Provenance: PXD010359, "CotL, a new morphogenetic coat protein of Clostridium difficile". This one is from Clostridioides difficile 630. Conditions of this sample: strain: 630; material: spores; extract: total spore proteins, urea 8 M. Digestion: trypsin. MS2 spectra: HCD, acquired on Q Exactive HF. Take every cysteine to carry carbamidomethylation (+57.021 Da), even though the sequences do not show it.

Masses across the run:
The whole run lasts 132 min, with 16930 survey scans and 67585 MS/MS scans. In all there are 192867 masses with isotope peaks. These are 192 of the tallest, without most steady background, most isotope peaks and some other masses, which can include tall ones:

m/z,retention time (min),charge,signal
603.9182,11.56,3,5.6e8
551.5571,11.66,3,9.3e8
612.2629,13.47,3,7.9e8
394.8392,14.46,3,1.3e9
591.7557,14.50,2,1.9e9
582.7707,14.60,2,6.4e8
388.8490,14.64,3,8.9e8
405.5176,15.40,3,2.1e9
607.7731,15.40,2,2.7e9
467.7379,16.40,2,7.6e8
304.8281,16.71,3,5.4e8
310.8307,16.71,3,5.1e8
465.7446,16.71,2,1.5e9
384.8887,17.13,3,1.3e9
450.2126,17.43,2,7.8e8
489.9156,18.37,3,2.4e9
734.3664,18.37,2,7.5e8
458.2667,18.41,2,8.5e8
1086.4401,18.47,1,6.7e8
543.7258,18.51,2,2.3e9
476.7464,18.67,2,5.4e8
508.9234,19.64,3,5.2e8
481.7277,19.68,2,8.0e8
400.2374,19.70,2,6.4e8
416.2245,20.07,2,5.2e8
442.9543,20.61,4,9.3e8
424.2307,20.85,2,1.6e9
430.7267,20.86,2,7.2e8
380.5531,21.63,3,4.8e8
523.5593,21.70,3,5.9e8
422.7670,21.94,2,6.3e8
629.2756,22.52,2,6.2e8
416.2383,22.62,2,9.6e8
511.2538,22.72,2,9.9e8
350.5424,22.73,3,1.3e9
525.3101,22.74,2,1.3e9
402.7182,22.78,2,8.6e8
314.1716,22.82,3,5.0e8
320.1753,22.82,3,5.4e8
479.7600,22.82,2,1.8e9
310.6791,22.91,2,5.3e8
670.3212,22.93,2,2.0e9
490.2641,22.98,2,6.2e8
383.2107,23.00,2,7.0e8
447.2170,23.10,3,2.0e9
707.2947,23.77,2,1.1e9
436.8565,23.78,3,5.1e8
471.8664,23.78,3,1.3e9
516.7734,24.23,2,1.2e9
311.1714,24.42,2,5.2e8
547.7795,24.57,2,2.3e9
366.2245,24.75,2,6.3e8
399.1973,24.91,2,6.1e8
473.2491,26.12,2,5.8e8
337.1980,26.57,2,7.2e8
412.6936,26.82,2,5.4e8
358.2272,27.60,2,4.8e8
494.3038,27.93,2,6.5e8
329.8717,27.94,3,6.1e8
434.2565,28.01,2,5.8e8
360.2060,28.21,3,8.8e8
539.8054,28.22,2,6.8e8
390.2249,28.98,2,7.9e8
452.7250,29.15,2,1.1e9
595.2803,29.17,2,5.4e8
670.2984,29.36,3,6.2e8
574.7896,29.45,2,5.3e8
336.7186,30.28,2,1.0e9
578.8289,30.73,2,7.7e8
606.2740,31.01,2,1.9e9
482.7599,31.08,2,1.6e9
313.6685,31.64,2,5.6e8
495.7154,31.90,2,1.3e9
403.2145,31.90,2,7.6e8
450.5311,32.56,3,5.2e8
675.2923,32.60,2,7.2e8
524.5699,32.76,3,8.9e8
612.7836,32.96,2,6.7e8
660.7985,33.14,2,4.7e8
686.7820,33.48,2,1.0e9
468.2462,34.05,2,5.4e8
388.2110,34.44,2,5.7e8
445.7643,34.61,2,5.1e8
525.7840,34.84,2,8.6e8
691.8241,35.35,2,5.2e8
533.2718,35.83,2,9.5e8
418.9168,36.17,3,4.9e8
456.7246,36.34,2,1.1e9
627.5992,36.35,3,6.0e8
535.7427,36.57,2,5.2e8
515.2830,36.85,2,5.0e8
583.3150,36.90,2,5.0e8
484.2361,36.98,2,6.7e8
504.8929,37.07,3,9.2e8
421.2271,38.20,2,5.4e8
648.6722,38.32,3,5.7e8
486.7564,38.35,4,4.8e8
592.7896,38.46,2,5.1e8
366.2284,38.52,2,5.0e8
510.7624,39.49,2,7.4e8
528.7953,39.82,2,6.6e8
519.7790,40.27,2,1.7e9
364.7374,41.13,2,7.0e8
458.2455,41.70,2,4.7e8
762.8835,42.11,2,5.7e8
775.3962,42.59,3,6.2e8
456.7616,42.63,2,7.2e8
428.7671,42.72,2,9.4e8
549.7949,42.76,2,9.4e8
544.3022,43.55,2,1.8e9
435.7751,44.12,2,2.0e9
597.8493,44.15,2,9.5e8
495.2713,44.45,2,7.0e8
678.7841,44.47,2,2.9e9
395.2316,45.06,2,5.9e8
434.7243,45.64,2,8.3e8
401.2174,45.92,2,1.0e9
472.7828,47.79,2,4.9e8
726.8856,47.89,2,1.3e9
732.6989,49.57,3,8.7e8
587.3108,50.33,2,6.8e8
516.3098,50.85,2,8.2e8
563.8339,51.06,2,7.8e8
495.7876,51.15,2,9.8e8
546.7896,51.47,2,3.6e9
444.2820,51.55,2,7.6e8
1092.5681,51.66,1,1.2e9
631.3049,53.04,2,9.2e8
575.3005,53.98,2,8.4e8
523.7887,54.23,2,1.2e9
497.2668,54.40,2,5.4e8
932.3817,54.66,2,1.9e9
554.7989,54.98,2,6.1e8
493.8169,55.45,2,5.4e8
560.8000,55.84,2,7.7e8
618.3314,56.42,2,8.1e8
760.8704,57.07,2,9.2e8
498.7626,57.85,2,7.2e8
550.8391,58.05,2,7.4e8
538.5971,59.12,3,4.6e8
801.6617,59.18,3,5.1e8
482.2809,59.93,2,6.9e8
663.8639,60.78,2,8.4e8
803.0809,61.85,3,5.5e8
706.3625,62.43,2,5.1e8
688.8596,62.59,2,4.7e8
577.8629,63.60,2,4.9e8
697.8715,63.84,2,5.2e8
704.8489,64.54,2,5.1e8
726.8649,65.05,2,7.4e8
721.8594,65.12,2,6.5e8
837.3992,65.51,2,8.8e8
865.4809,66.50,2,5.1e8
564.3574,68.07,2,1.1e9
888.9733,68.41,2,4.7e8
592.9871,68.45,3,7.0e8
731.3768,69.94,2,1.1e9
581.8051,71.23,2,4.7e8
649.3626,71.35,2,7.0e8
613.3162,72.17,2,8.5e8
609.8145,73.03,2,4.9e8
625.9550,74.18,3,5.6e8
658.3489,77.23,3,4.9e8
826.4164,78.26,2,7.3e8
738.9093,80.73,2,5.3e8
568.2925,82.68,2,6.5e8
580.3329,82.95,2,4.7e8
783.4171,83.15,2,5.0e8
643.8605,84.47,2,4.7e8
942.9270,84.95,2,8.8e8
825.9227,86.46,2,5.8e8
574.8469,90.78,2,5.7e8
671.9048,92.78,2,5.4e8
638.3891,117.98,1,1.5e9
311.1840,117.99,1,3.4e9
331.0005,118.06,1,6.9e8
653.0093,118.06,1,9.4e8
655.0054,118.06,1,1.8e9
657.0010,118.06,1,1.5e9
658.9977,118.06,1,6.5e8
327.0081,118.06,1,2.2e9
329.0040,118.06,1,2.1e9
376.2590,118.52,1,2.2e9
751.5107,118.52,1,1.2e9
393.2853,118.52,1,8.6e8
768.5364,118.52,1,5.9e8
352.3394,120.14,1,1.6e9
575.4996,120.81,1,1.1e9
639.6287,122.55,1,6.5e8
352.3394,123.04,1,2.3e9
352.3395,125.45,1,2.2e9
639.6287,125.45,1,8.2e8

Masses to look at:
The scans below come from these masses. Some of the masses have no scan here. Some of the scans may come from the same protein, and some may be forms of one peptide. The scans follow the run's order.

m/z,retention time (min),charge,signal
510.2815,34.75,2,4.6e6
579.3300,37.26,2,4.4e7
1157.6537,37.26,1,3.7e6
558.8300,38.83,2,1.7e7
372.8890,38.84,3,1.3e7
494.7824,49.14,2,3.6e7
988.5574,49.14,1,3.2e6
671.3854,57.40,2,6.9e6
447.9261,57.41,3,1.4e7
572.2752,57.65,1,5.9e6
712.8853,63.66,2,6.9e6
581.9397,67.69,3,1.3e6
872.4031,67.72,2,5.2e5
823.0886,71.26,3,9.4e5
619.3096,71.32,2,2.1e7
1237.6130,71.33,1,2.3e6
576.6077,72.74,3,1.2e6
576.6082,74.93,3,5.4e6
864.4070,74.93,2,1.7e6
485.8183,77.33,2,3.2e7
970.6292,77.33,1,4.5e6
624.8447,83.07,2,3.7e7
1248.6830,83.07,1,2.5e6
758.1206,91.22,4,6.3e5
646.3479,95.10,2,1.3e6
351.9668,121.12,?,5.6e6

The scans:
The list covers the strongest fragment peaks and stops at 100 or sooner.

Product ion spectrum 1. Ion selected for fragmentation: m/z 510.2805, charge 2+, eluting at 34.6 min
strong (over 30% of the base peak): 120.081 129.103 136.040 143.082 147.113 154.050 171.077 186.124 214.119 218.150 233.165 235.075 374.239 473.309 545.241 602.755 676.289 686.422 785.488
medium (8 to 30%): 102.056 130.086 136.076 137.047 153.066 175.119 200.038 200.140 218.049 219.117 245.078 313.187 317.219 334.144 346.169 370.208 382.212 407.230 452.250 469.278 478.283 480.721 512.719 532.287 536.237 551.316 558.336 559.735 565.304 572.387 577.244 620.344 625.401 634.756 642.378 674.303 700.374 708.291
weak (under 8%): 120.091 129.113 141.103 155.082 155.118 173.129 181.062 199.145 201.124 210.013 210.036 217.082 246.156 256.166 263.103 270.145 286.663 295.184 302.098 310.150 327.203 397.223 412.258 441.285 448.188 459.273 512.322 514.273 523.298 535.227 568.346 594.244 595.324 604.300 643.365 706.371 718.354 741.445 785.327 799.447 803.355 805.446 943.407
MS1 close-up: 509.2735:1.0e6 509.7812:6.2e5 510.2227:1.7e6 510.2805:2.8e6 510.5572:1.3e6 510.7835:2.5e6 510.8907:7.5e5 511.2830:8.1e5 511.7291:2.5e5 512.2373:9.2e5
Ions assigned:
  147.113 y1 +K
  218.150 y2 +A
  317.219 y3 +V
  374.239 y4 +G
  473.309 y5 +V
  686.422 y7 +NV
  785.488 y8 +V
  235.075 b2 +SM[Oxidation]
  334.144 b3 +V
  448.188 b4 +N
  129.103 y1-H2O
  130.086 y1-NH3
  200.140 y2-H2O
  201.124 y2-NH3
  171.077 b2-CH4SO
  270.145 b3-CH4SO
  478.283 precursor-CH4SO++
  256.166 internal VVG
  313.187 internal VNV
  327.203 internal VGVA
  370.208 internal NVVG
  412.258 internal VNVV
Possible identities:
* SM[Oxidation]VNVVGVAK (confidence 0.99)
Protein: Ribonuclease J (rnj, Q18BF6)

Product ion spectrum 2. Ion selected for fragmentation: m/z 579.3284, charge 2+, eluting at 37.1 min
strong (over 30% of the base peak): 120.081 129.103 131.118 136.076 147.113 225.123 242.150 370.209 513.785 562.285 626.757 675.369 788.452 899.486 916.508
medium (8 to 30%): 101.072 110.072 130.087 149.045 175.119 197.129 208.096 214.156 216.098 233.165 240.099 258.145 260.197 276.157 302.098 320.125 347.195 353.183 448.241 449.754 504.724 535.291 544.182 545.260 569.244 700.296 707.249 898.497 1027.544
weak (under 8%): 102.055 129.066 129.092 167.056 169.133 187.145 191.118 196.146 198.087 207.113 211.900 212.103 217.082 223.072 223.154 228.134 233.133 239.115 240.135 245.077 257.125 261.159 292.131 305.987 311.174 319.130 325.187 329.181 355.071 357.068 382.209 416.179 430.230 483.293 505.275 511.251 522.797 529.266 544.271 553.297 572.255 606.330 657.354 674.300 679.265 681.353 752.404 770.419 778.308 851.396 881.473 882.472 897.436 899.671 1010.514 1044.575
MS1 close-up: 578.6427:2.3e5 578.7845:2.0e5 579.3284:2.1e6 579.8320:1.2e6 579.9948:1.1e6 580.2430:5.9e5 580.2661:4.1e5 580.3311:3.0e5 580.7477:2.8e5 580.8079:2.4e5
Ions assigned:
  147.113 y1 +K
  276.157 y2 +E
  347.195 y3 +A
  448.241 y4 +T
  562.285 y5 +N
  675.369 y6 +I
  788.452 y7 +I
  916.508 y8 +Q
  1044.575 y9 +Q
  242.150 b2 +LQ
  370.209 b3 +Q
  483.293 b4 +I
  129.103 y1-H2O
  130.087 y1-NH3
  258.145 y2-H2O
  329.181 y3-H2O
  430.230 y4-H2O
  544.271 y5-H2O
  545.260 y5-NH3
  657.354 y6-H2O
  898.497 y8-H2O
  899.486 y8-NH3
  449.754 y8-H2O++
  1027.544 y9-NH3
  513.785 y9-H2O++
  225.123 b2-NH3
  353.183 b3-NH3
  214.156 a2
  198.087 internal NT-H2O
  216.098 internal NT
  228.134 internal IN
  257.125 internal QQ
  416.179 internal NTAE
  101.072 imm Q
  102.055 imm E
Possible identities:
* LQQIINTAEK (confidence 0.99)
Protein: Ribonuclease J (rnj, Q18BF6)

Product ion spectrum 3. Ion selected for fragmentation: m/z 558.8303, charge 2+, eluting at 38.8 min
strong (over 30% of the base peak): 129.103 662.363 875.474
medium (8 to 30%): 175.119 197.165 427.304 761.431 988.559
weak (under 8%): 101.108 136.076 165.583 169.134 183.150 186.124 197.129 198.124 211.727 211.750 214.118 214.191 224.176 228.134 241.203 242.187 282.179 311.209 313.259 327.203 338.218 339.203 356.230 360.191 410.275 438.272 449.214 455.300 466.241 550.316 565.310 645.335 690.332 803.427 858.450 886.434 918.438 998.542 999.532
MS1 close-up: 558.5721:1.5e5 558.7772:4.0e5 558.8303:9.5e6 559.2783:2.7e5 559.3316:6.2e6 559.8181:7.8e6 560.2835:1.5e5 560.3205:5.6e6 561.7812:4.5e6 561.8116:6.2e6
Ions assigned:
  175.119 y1 +R
  466.241 y4 +YGA
  565.310 y5 +V
  662.363 y6 +P
  761.431 y7 +V
  875.474 y8 +N
  988.559 y9 +I
  242.187 b2 +KI
  356.230 b3 +N
  455.300 b4 +V
  449.214 y4-NH3
  645.335 y6-NH3
  858.450 y8-NH3
  224.176 b2-H2O
  338.218 b3-H2O
  339.203 b3-NH3
  438.272 b4-NH3
  101.108 a1
  214.191 a2
  427.304 a4
  550.316 precursor-NH3++
  169.134 internal VP-CO
  186.124 internal NV-CO
  197.129 internal VP
  214.118 internal NV
  228.134 internal IN
  327.203 internal INV
  360.191 internal PVY
  136.076 imm Y
Possible identities:
* KINVPVYGAR (confidence 0.99)
Protein: Ribonuclease J (rnj, Q18BF6)

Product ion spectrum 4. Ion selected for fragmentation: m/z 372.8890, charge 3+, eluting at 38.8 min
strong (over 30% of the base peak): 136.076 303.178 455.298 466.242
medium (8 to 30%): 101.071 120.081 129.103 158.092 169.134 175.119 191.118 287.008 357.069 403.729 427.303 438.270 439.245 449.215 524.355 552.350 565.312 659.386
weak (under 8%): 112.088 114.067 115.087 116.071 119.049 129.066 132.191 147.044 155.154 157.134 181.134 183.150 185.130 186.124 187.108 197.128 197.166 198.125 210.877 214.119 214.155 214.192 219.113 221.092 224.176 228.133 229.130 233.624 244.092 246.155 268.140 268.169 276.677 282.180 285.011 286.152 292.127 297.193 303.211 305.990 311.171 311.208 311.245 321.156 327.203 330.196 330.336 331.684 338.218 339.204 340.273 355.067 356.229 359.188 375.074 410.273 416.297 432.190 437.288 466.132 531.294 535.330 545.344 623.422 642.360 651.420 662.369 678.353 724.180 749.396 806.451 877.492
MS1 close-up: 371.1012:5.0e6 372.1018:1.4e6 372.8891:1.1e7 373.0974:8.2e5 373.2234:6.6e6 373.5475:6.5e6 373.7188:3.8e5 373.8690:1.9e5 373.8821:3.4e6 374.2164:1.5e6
The same neutral mass as scan 3, in a different charge state and at about the same time. The peaks in common include that scan's b3, b4, y1, y4, y5 and y6.
Ions assigned:
  175.119 y1 +R
  246.155 y2 +A
  303.178 y3 +G
  466.242 y4 +Y
  233.624 y4++
  565.312 y5 +V
  662.369 y6 +P
  331.684 y6++
  356.229 b3 +KIN
  455.298 b4 +V
  552.350 b5 +P
  276.677 b5++
  651.420 b6 +V
  158.092 y1-NH3
  229.130 y2-NH3
  286.152 y3-NH3
  449.215 y4-NH3
  224.176 b2-H2O
  338.218 b3-H2O
  339.204 b3-NH3
  437.288 b4-H2O
  438.270 b4-NH3
  535.330 b5-NH3
  268.169 b5-NH3++
  214.192 a2
  427.303 a4
  524.355 a5
  623.422 a6
  169.134 internal VP-CO
  186.124 internal NV-CO
  197.128 internal VP
  214.119 internal NV
  221.092 internal YG
  228.133 internal IN
  292.127 internal YGA
  311.171 internal NVP
  327.203 internal INV
  112.088 imm R-NH3
  136.076 imm Y
Possible identities:
* KINVPVYGAR (confidence 0.99)
Protein: Ribonuclease J (rnj, Q18BF6)
Another precursor seems to contribute: GAIAFNEIRK [z=3] - b2 129.066, y2 303.211, y3 416.297, y4 545.344, y5 659.386, y6 806.451, y7 877.492

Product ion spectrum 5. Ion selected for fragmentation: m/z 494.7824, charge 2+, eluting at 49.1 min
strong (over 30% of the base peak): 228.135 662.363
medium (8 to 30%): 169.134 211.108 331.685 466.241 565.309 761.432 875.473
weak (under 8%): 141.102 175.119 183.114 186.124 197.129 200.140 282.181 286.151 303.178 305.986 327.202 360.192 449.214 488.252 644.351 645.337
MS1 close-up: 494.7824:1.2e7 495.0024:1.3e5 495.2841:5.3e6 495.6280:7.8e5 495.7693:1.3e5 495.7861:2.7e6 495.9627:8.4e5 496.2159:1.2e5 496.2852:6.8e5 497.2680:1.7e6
Against scan 4, the neutral mass is about 128.09 Da lighter. Recurring here: scan 4's y1, y3, y4, y5, y6 and y6++. Moved by the same mass: scan 4's b3 to 228.135 (b2 here), b4 to 327.202 (b3 here).
Ions assigned:
  175.119 y1 +R
  303.178 y3 +GA
  466.241 y4 +Y
  565.309 y5 +V
  662.363 y6 +P
  331.685 y6++
  761.432 y7 +V
  875.473 y8 +N
  228.135 b2 +IN
  327.202 b3 +V
  286.151 y3-NH3
  449.214 y4-NH3
  645.337 y6-NH3
  211.108 b2-NH3
  200.140 a2
  169.134 internal VP-CO
  197.129 internal VP
  360.192 internal PVY
  488.252 internal PVYGA
Possible identities:
* INVPVYGAR (confidence 0.99)
Protein: Ribonuclease J (rnj, Q18BF6)

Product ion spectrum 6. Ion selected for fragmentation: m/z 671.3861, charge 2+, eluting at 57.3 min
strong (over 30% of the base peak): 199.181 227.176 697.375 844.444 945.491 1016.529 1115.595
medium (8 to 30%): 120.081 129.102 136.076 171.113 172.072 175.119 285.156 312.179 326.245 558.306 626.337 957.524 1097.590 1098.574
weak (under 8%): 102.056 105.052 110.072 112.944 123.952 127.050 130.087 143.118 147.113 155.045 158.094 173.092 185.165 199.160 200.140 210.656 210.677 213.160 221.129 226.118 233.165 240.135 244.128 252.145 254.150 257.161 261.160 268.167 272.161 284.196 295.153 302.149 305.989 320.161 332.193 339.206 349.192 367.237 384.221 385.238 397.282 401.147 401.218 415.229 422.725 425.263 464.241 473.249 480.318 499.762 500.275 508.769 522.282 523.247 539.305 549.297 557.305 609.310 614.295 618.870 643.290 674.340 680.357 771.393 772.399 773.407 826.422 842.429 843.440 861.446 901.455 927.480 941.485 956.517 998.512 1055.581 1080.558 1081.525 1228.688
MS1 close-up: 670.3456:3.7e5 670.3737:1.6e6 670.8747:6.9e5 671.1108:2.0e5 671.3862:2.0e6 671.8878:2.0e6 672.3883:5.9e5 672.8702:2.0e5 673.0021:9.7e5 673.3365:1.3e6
Ions assigned:
  175.119 y1 +R
  312.179 y2 +H
  425.263 y3 +I
  539.305 y4 +N
  626.337 y5 +S
  697.375 y6 +A
  349.192 y6++
  844.444 y7 +F
  422.725 y7++
  945.491 y8 +T
  473.249 y8++
  1016.529 y9 +A
  508.769 y9++
  1115.595 y10 +V
  558.306 y10++
  1228.688 y11 +I
  227.176 b2 +II
  326.245 b3 +V
  397.282 b4 +A
  158.094 y1-NH3
  295.153 y2-NH3
  522.282 y4-NH3
  609.310 y5-NH3
  927.480 y8-H2O
  464.241 y8-H2O++
  998.512 y9-H2O
  499.762 y9-H2O++
  1097.590 y10-H2O
  1098.574 y10-NH3
  549.297 y10-H2O++
  480.318 b5-H2O
  199.181 a2
  143.118 internal VA-CO
  171.113 internal VA
  173.092 internal AT
  185.165 internal IV-CO
  213.160 internal IV
  254.150 internal VAT-H2O
  272.161 internal VAT
  284.196 internal IVA
  302.149 internal ATF-H2O
  320.161 internal ATF
  110.072 imm H
  120.081 imm F
Possible identities:
* IIVATFASNIHR (confidence 0.99)
Protein: Ribonuclease J (rnj, Q18BF6)

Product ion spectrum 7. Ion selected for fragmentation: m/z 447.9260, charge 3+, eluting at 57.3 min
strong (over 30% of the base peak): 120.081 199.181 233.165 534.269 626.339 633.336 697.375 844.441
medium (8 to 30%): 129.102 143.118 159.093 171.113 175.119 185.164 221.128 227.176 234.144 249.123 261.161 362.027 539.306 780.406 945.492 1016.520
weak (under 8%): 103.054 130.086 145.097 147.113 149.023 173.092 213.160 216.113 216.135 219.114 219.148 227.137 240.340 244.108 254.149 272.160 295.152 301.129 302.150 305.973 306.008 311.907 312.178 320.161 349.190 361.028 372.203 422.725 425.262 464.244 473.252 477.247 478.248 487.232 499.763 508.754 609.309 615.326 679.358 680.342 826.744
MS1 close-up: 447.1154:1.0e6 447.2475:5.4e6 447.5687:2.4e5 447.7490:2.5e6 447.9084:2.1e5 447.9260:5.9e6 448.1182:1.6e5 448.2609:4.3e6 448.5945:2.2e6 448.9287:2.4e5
Same neutral mass as scan 6, at another charge and at about the same time. The peaks in common include scan 6's y5, y6, y6++, y7, y7++, y8, y8++ and y9.
Ions assigned:
  175.119 y1 +R
  312.178 y2 +H
  425.262 y3 +I
  539.306 y4 +N
  626.339 y5 +S
  697.375 y6 +A
  349.190 y6++
  844.441 y7 +F
  422.725 y7++
  945.492 y8 +T
  473.252 y8++
  1016.520 y9 +A
  227.176 b2 +II
  295.152 y2-NH3
  609.309 y5-NH3
  679.358 y6-H2O
  680.342 y6-NH3
  464.244 y8-H2O++
  499.763 y9-H2O++
  199.181 a2
  143.118 internal VA-CO
  145.097 internal AT-CO
  171.113 internal VA
  173.092 internal AT
  185.164 internal IV-CO
  213.160 internal IV
  219.114 internal FA
  221.128 internal TF-CO
  249.123 internal TF
  254.149 internal VAT-H2O
  272.160 internal VAT
  302.150 internal ATF-H2O
  320.161 internal ATF
  120.081 imm F
Possible identities:
* IIVATFASNIHR (confidence 0.99)
Protein: Ribonuclease J (rnj, Q18BF6)

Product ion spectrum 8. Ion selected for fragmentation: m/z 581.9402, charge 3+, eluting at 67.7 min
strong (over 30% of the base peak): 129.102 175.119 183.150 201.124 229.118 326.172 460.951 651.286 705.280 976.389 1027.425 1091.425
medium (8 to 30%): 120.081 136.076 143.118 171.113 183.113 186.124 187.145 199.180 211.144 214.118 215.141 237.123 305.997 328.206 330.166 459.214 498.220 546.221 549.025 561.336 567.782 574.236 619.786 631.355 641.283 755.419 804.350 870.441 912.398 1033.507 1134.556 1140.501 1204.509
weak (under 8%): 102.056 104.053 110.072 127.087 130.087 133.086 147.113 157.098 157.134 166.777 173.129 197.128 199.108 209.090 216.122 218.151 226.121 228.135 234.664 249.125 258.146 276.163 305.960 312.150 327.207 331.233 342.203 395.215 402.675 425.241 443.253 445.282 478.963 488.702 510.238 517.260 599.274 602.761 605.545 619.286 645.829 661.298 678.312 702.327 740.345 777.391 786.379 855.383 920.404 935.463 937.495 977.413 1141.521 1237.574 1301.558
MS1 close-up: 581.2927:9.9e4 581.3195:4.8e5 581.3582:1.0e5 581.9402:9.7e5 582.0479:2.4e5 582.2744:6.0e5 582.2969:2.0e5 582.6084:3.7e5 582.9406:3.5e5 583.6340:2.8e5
Ions assigned:
  175.119 y1 +R
  459.214 y3 +M[Oxidation]H
  574.236 y4 +D
  705.280 y5 +M
  804.350 y6 +V
  402.675 y6++
  976.389 y8 +GD
  488.702 y8++
  1091.425 y9 +D
  546.221 y9++
  1204.509 y10 +I
  602.761 y10++
  1301.558 y11 +P
  651.286 y11++
  229.118 b2 +ID
  342.203 b3 +L
  443.253 b4 +T
  395.215 y3-CH4SO
  641.283 y5-CH4SO
  855.383 y7-CH4SO
  912.398 y8-CH4SO
  1027.425 y9-CH4SO
  619.286 y11-CH4SO++
  425.241 b4-H2O
  201.124 a2
  326.172 internal PID
  330.166 internal DLT
  498.220 internal PIDGD
  104.053 imm M
  110.072 imm H
Possible identities:
* IDLTPIDGDVMDM[Oxidation]HR (confidence 0.99)
Protein: Ribonuclease J (rnj, Q18BF6)

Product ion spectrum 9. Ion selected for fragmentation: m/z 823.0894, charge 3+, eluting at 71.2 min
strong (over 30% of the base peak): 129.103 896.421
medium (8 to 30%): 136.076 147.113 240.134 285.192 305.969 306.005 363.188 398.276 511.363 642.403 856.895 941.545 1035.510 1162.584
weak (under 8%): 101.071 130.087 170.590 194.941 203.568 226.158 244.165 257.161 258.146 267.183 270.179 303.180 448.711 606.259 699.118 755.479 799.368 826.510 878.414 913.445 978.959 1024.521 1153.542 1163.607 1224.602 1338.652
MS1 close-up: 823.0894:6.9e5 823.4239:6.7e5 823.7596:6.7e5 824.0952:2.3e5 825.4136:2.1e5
Ions assigned:
  147.113 y1 +K
  363.188 y3 +SE
  799.368 y7
  896.421 y8 +P
  448.711 y8++
  1024.521 y9 +K
  1153.542 y10 +E
  1224.602 y11 +A
  1338.652 y12 +N
  856.895 y16++
  913.445 y17++ +L
  978.959 y18++ +M
  1035.510 y19++ +L
  285.192 b3 +KGV
  398.276 b4 +L
  511.363 b5 +L
  642.403 b6 +M
  755.479 b7 +L
  826.510 b8 +A
  941.545 b9 +D
  129.103 y1-H2O
  130.087 y1-NH3
  258.146 y2-H2O
  878.414 y8-H2O
  267.183 b3-H2O
  226.158 internal KP
Possible identities:
* KGVLLMLADSTNAEKPGFTMSEK (confidence 0.99)
Protein: Ribonuclease J (rnj, Q18BF6)

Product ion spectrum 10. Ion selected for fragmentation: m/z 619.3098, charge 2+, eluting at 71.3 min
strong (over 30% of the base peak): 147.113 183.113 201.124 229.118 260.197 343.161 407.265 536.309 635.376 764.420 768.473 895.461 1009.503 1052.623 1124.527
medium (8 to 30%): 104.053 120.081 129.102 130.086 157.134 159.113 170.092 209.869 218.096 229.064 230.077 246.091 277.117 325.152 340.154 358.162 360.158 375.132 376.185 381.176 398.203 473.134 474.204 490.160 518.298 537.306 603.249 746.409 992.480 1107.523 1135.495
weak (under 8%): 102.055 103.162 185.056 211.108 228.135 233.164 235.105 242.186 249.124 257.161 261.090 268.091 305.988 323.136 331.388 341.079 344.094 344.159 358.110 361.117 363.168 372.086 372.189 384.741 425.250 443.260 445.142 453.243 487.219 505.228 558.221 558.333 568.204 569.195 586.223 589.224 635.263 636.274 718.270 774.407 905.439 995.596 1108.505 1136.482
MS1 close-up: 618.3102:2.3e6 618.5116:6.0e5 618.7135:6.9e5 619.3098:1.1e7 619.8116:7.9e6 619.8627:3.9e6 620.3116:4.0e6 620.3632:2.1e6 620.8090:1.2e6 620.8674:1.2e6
Ions assigned:
  147.113 y1 +K
  260.197 y2 +L
  407.265 y3 +F
  536.309 y4 +E
  635.376 y5 +V
  764.420 y6 +E
  895.461 y7 +M
  1009.503 y8 +N
  1124.527 y9 +D
  229.118 b2 +LD
  343.161 b3 +N
  474.204 b4 +M
  603.249 b5 +E
  129.102 y1-H2O
  130.086 y1-NH3
  242.186 y2-H2O
  518.298 y4-H2O
  746.409 y6-H2O
  992.480 y8-NH3
  211.108 b2-H2O
  325.152 b3-H2O
  586.223 b5-NH3
  201.124 a2
  218.096 internal NM-CO
  230.077 internal DN
  246.091 internal NM
  249.124 internal EF-CO
  261.090 internal ME
  277.117 internal EF
  358.162 internal EVE
  360.158 internal MEV
  361.117 internal DNM
  375.132 internal NME
  376.185 internal VEF
  490.160 internal DNME
  505.228 internal EVEF
  102.055 imm E
  104.053 imm M
  120.081 imm F
Possible identities:
* LDNMEVEFLK (confidence 0.99)
Protein: Ribonuclease J (rnj, Q18BF6)
Another precursor seems to contribute: SVGGGLPLGAVVGR [z=2] - y6 558.333, y8 768.473, y11 995.596, y12 1052.623

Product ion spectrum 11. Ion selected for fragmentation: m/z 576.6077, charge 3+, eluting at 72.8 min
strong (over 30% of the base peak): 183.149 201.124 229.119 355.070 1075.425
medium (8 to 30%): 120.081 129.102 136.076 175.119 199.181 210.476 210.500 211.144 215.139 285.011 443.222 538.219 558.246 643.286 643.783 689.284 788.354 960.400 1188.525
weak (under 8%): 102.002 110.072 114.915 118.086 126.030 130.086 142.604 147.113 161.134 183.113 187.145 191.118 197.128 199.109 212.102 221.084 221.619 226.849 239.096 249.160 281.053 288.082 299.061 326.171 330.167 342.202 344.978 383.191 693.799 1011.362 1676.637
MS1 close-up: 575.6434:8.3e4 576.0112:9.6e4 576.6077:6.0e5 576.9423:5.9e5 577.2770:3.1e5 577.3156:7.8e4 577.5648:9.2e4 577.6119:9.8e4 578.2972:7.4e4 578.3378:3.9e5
Relative to scan 8, the neutral mass is about 16.00 Da lighter. Shared peaks include that scan's b2, b3 and y1. Moved by the same mass: that scan's y3 to 443.222, y4 to 558.246, y5 to 689.284, y6 to 788.354, y8 to 960.400.
Ions assigned:
  175.119 y1 +R
  443.222 y3 +MH
  558.246 y4 +D
  689.284 y5 +M
  788.354 y6 +V
  960.400 y8 +GD
  1075.425 y9 +D
  538.219 y9++
  1188.525 y10 +I
  643.286 y11++ +P
  693.799 y12++ +T
  229.119 b2 +ID
  342.202 b3 +L
  201.124 a2
  183.149 internal PI-CO
  187.145 internal LT-CO
  197.128 internal LT-H2O
  199.109 internal TP
  211.144 internal PI
  215.139 internal LT
  288.082 internal DGD
  326.171 internal PID
  330.167 internal DLT
  383.191 internal PIDG
  110.072 imm H
Possible identities:
* IDLTPIDGDVMDMHR (confidence 0.99)
Protein: Ribonuclease J (rnj, Q18BF6)

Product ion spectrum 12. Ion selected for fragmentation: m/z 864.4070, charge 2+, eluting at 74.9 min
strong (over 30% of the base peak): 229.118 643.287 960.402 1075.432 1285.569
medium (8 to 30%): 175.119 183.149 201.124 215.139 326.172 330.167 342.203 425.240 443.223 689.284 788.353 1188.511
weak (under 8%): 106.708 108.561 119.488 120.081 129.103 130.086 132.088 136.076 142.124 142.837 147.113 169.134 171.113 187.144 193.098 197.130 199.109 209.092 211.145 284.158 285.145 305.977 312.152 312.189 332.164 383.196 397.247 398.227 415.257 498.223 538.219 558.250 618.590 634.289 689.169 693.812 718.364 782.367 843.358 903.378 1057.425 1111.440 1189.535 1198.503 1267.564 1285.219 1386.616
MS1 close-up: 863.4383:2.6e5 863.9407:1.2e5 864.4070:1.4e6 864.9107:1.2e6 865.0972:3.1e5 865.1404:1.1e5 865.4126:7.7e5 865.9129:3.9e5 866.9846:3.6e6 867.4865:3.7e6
The same neutral mass as scan 11, in a different charge state, but 2 min later. The peaks in common include scan 11's y5, y6, y8, y9, y9++, y10, y11++ and y12++.
Ions assigned:
  175.119 y1 +R
  443.223 y3 +MH
  558.250 y4 +D
  689.284 y5 +M
  788.353 y6 +V
  903.378 y7 +D
  960.402 y8 +G
  1075.432 y9 +D
  538.219 y9++
  1188.511 y10 +I
  1285.569 y11 +P
  643.287 y11++
  1386.616 y12 +T
  693.812 y12++
  229.118 b2 +ID
  342.203 b3 +L
  1057.425 y9-H2O
  634.289 y11-H2O++
  425.240 b4-H2O
  201.124 a2
  171.113 internal TP-CO
  183.149 internal PI-CO
  187.144 internal LT-CO
  197.130 internal LT-H2O
  199.109 internal TP
  211.145 internal PI
  215.139 internal LT
  326.172 internal PID
  330.167 internal DLT
  383.196 internal PIDG
  498.223 internal PIDGD
Possible identities:
* IDLTPIDGDVMDMHR (confidence 0.99)
Protein: Ribonuclease J (rnj, Q18BF6)

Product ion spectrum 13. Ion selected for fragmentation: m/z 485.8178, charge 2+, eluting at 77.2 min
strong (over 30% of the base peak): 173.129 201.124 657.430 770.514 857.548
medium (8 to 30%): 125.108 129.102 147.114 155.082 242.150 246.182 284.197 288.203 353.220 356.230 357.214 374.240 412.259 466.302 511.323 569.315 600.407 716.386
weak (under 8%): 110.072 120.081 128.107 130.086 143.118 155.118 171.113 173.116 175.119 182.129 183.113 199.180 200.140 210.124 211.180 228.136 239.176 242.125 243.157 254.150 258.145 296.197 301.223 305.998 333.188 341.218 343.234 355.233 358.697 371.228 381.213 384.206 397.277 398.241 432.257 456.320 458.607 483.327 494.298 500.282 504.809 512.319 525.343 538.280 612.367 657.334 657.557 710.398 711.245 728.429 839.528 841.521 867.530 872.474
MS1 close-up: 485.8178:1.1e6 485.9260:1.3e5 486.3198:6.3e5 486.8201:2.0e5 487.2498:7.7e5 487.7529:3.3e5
Ions assigned:
  147.114 y1 +K
  246.182 y2 +V
  374.240 y3 +Q
  600.407 y5 +LI
  657.430 y6 +G
  770.514 y7 +I
  857.548 y8 +S
  201.124 b2 +LS
  371.228 b4 +IG
  129.102 y1-H2O
  130.086 y1-NH3
  356.230 y3-H2O
  357.214 y3-NH3
  839.528 y8-H2O
  183.113 b2-H2O
  296.197 b3-H2O
  353.220 b4-H2O
  466.302 b5-H2O
  173.129 a2
  343.234 a4
  143.118 internal IG-CO
  171.113 internal IG
  200.140 internal QV-CO
  228.136 internal QV
  242.150 internal IQ
  258.145 internal SIG
  284.197 internal IGL
  341.218 internal IQV
  355.233 internal LIQ
  412.259 internal GLIQ
Possible identities:
* LSIGLIQVK (confidence 0.99)
Protein: Ribonuclease J (rnj, Q18BF6)

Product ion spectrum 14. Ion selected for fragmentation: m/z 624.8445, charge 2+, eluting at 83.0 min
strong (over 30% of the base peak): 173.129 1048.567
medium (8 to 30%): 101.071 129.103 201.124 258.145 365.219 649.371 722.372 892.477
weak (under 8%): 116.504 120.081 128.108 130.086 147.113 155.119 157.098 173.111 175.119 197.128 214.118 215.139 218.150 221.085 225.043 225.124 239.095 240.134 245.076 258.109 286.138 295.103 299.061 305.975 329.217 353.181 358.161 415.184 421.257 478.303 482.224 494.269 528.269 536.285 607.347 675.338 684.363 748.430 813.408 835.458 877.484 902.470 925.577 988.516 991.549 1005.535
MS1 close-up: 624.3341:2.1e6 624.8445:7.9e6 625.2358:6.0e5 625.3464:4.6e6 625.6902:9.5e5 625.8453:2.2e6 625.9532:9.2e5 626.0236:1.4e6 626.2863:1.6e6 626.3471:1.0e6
Ions assigned:
  147.113 y1 +K
  218.150 y2 +A
  365.219 y3 +F
  478.303 y4 +L
  607.347 y5 +E
  722.372 y6 +D
  835.458 y7 +L
  892.477 y8 +G
  991.549 y9 +V
  1048.567 y10 +G
  201.124 b2 +TV
  258.145 b3 +G
  129.103 y1-H2O
  130.086 y1-NH3
  240.134 b3-H2O
  173.129 a2
  157.098 internal VG
  214.118 internal GVG
  245.076 internal DE
  286.138 internal GLD
  358.161 internal LDE
  415.184 internal GLDE
  120.081 imm F
Possible identities:
* TVGVGLDELFAK (confidence 0.99)
Protein: Ribonuclease J (rnj, Q18BF6)

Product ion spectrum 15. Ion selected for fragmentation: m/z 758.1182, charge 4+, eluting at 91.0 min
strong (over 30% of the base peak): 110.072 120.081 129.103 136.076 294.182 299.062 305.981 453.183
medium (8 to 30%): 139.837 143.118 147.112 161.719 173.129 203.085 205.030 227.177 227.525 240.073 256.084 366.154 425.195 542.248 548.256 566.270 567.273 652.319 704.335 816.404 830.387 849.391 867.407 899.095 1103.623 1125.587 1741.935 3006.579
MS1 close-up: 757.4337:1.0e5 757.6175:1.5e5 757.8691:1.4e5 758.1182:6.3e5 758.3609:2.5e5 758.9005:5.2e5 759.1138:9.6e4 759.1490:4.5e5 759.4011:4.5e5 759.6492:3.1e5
Ions assigned:
  147.112 y1 +K
  294.182 y2 +F
  567.273 y5 +TGD
  704.335 y6 +H
  867.407 y7 +Y
  816.404 y14++
  366.154 b3 +NNH
  453.183 b4 +S
  566.270 b5 +I
  849.391 b8 +PDA
  425.195 b8++
  129.103 y1-H2O
  548.256 b5-H2O
  227.177 internal II
  110.072 imm H
  120.081 imm F
  136.076 imm Y
Possible identities:
* NNHSIPDAYSIAIHTDQGIIYHTGDFK picked at isotope +2 (confidence 0.85)
* NNHSIPDAYSIAIHTDQ[Deamidated]GIIYHTGDFK picked at isotope +1 (confidence 0.05)
The 1 Da shift has two readings: isotope or deamidation.
Protein: Ribonuclease J (rnj, Q18BF6)

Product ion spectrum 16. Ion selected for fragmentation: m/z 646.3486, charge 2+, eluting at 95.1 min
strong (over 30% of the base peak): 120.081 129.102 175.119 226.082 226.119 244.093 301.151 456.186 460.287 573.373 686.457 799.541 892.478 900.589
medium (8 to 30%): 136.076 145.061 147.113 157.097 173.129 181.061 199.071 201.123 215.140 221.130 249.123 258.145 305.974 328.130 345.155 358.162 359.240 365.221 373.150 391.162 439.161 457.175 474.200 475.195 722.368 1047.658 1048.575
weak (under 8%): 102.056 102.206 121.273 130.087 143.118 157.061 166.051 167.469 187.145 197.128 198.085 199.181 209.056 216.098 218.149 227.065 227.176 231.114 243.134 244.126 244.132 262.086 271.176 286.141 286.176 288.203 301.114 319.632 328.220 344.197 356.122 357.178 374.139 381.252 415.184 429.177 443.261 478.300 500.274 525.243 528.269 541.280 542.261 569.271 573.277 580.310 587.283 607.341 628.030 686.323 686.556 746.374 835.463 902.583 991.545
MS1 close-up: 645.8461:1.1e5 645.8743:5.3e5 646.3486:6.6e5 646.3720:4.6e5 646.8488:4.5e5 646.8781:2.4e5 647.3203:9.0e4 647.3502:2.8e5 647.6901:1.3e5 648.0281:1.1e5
Compared with scan 14, this peptide measures about 43.01 Da heavier. Shared peaks include that scan's y3, y4, y5, y6, y7, y8, y9 and y10. Moved by the same mass: that scan's b2 to 244.132, b3 to 301.151.
Ions assigned:
  147.113 y1 +K
  218.149 y2 +A
  365.221 y3 +F
  478.300 y4 +L
  607.341 y5 +E
  722.368 y6 +D
  835.463 y7 +L
  892.478 y8 +G
  991.545 y9 +V
  1048.575 y10 +G
  145.061 b1 +[Carbamyl]-T
  244.132 b2 +V
  301.151 b3 +G
  129.102 y1-H2O
  130.087 y1-NH3
  201.123 y2-NH3
  226.119 b2-H2O
  286.141 internal GLD
  358.162 internal LDE
  415.184 internal GLDE
  102.056 imm E
  120.081 imm F
Possible identities:
* [Carbamyl]-TVGVGLDELFAK (confidence 0.90)
Protein: Ribonuclease J (rnj, Q18BF6)

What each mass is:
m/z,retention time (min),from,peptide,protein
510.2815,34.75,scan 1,SM[Oxidation]VNVVGVAK,rnj
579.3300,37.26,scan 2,LQQIINTAEK,rnj
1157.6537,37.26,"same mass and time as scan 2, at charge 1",LQQIINTAEK,rnj
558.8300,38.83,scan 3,KINVPVYGAR,rnj
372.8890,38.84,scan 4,KINVPVYGAR,rnj
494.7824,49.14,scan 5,INVPVYGAR,rnj
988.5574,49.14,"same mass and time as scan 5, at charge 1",INVPVYGAR,rnj
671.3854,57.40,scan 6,IIVATFASNIHR,rnj
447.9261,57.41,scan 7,IIVATFASNIHR,rnj
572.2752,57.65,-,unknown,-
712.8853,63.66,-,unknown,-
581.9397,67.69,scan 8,IDLTPIDGDVMDM[Oxidation]HR,rnj
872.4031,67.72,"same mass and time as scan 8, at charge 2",IDLTPIDGDVMDM[Oxidation]HR,rnj
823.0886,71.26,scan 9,KGVLLMLADSTNAEKPGFTMSEK,rnj
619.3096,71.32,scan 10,LDNMEVEFLK,rnj
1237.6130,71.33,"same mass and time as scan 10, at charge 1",LDNMEVEFLK,rnj
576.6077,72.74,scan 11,IDLTPIDGDVMDMHR,rnj
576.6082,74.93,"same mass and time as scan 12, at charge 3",IDLTPIDGDVMDMHR,rnj
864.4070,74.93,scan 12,IDLTPIDGDVMDMHR,rnj
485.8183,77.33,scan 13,LSIGLIQVK,rnj
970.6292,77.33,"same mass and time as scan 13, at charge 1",LSIGLIQVK,rnj
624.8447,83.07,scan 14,TVGVGLDELFAK,rnj
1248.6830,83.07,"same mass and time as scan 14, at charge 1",TVGVGLDELFAK,rnj
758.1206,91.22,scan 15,NNHSIPDAYSIAIHTDQGIIYHTGDFK picked at isotope +2,rnj
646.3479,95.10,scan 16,[Carbamyl]-TVGVGLDELFAK,rnj
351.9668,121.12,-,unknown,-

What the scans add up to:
- Scans 1, 2, 3, 4, 5, 6, 7, 8, 9, 10, 11, 12, 13, 14, 15 and 16: 11 peptides of Ribonuclease J (rnj, Q18BF6). These scans cover residues 91-109, 131-182, 189-223, 229-250 and 261-270 of its 558 residues.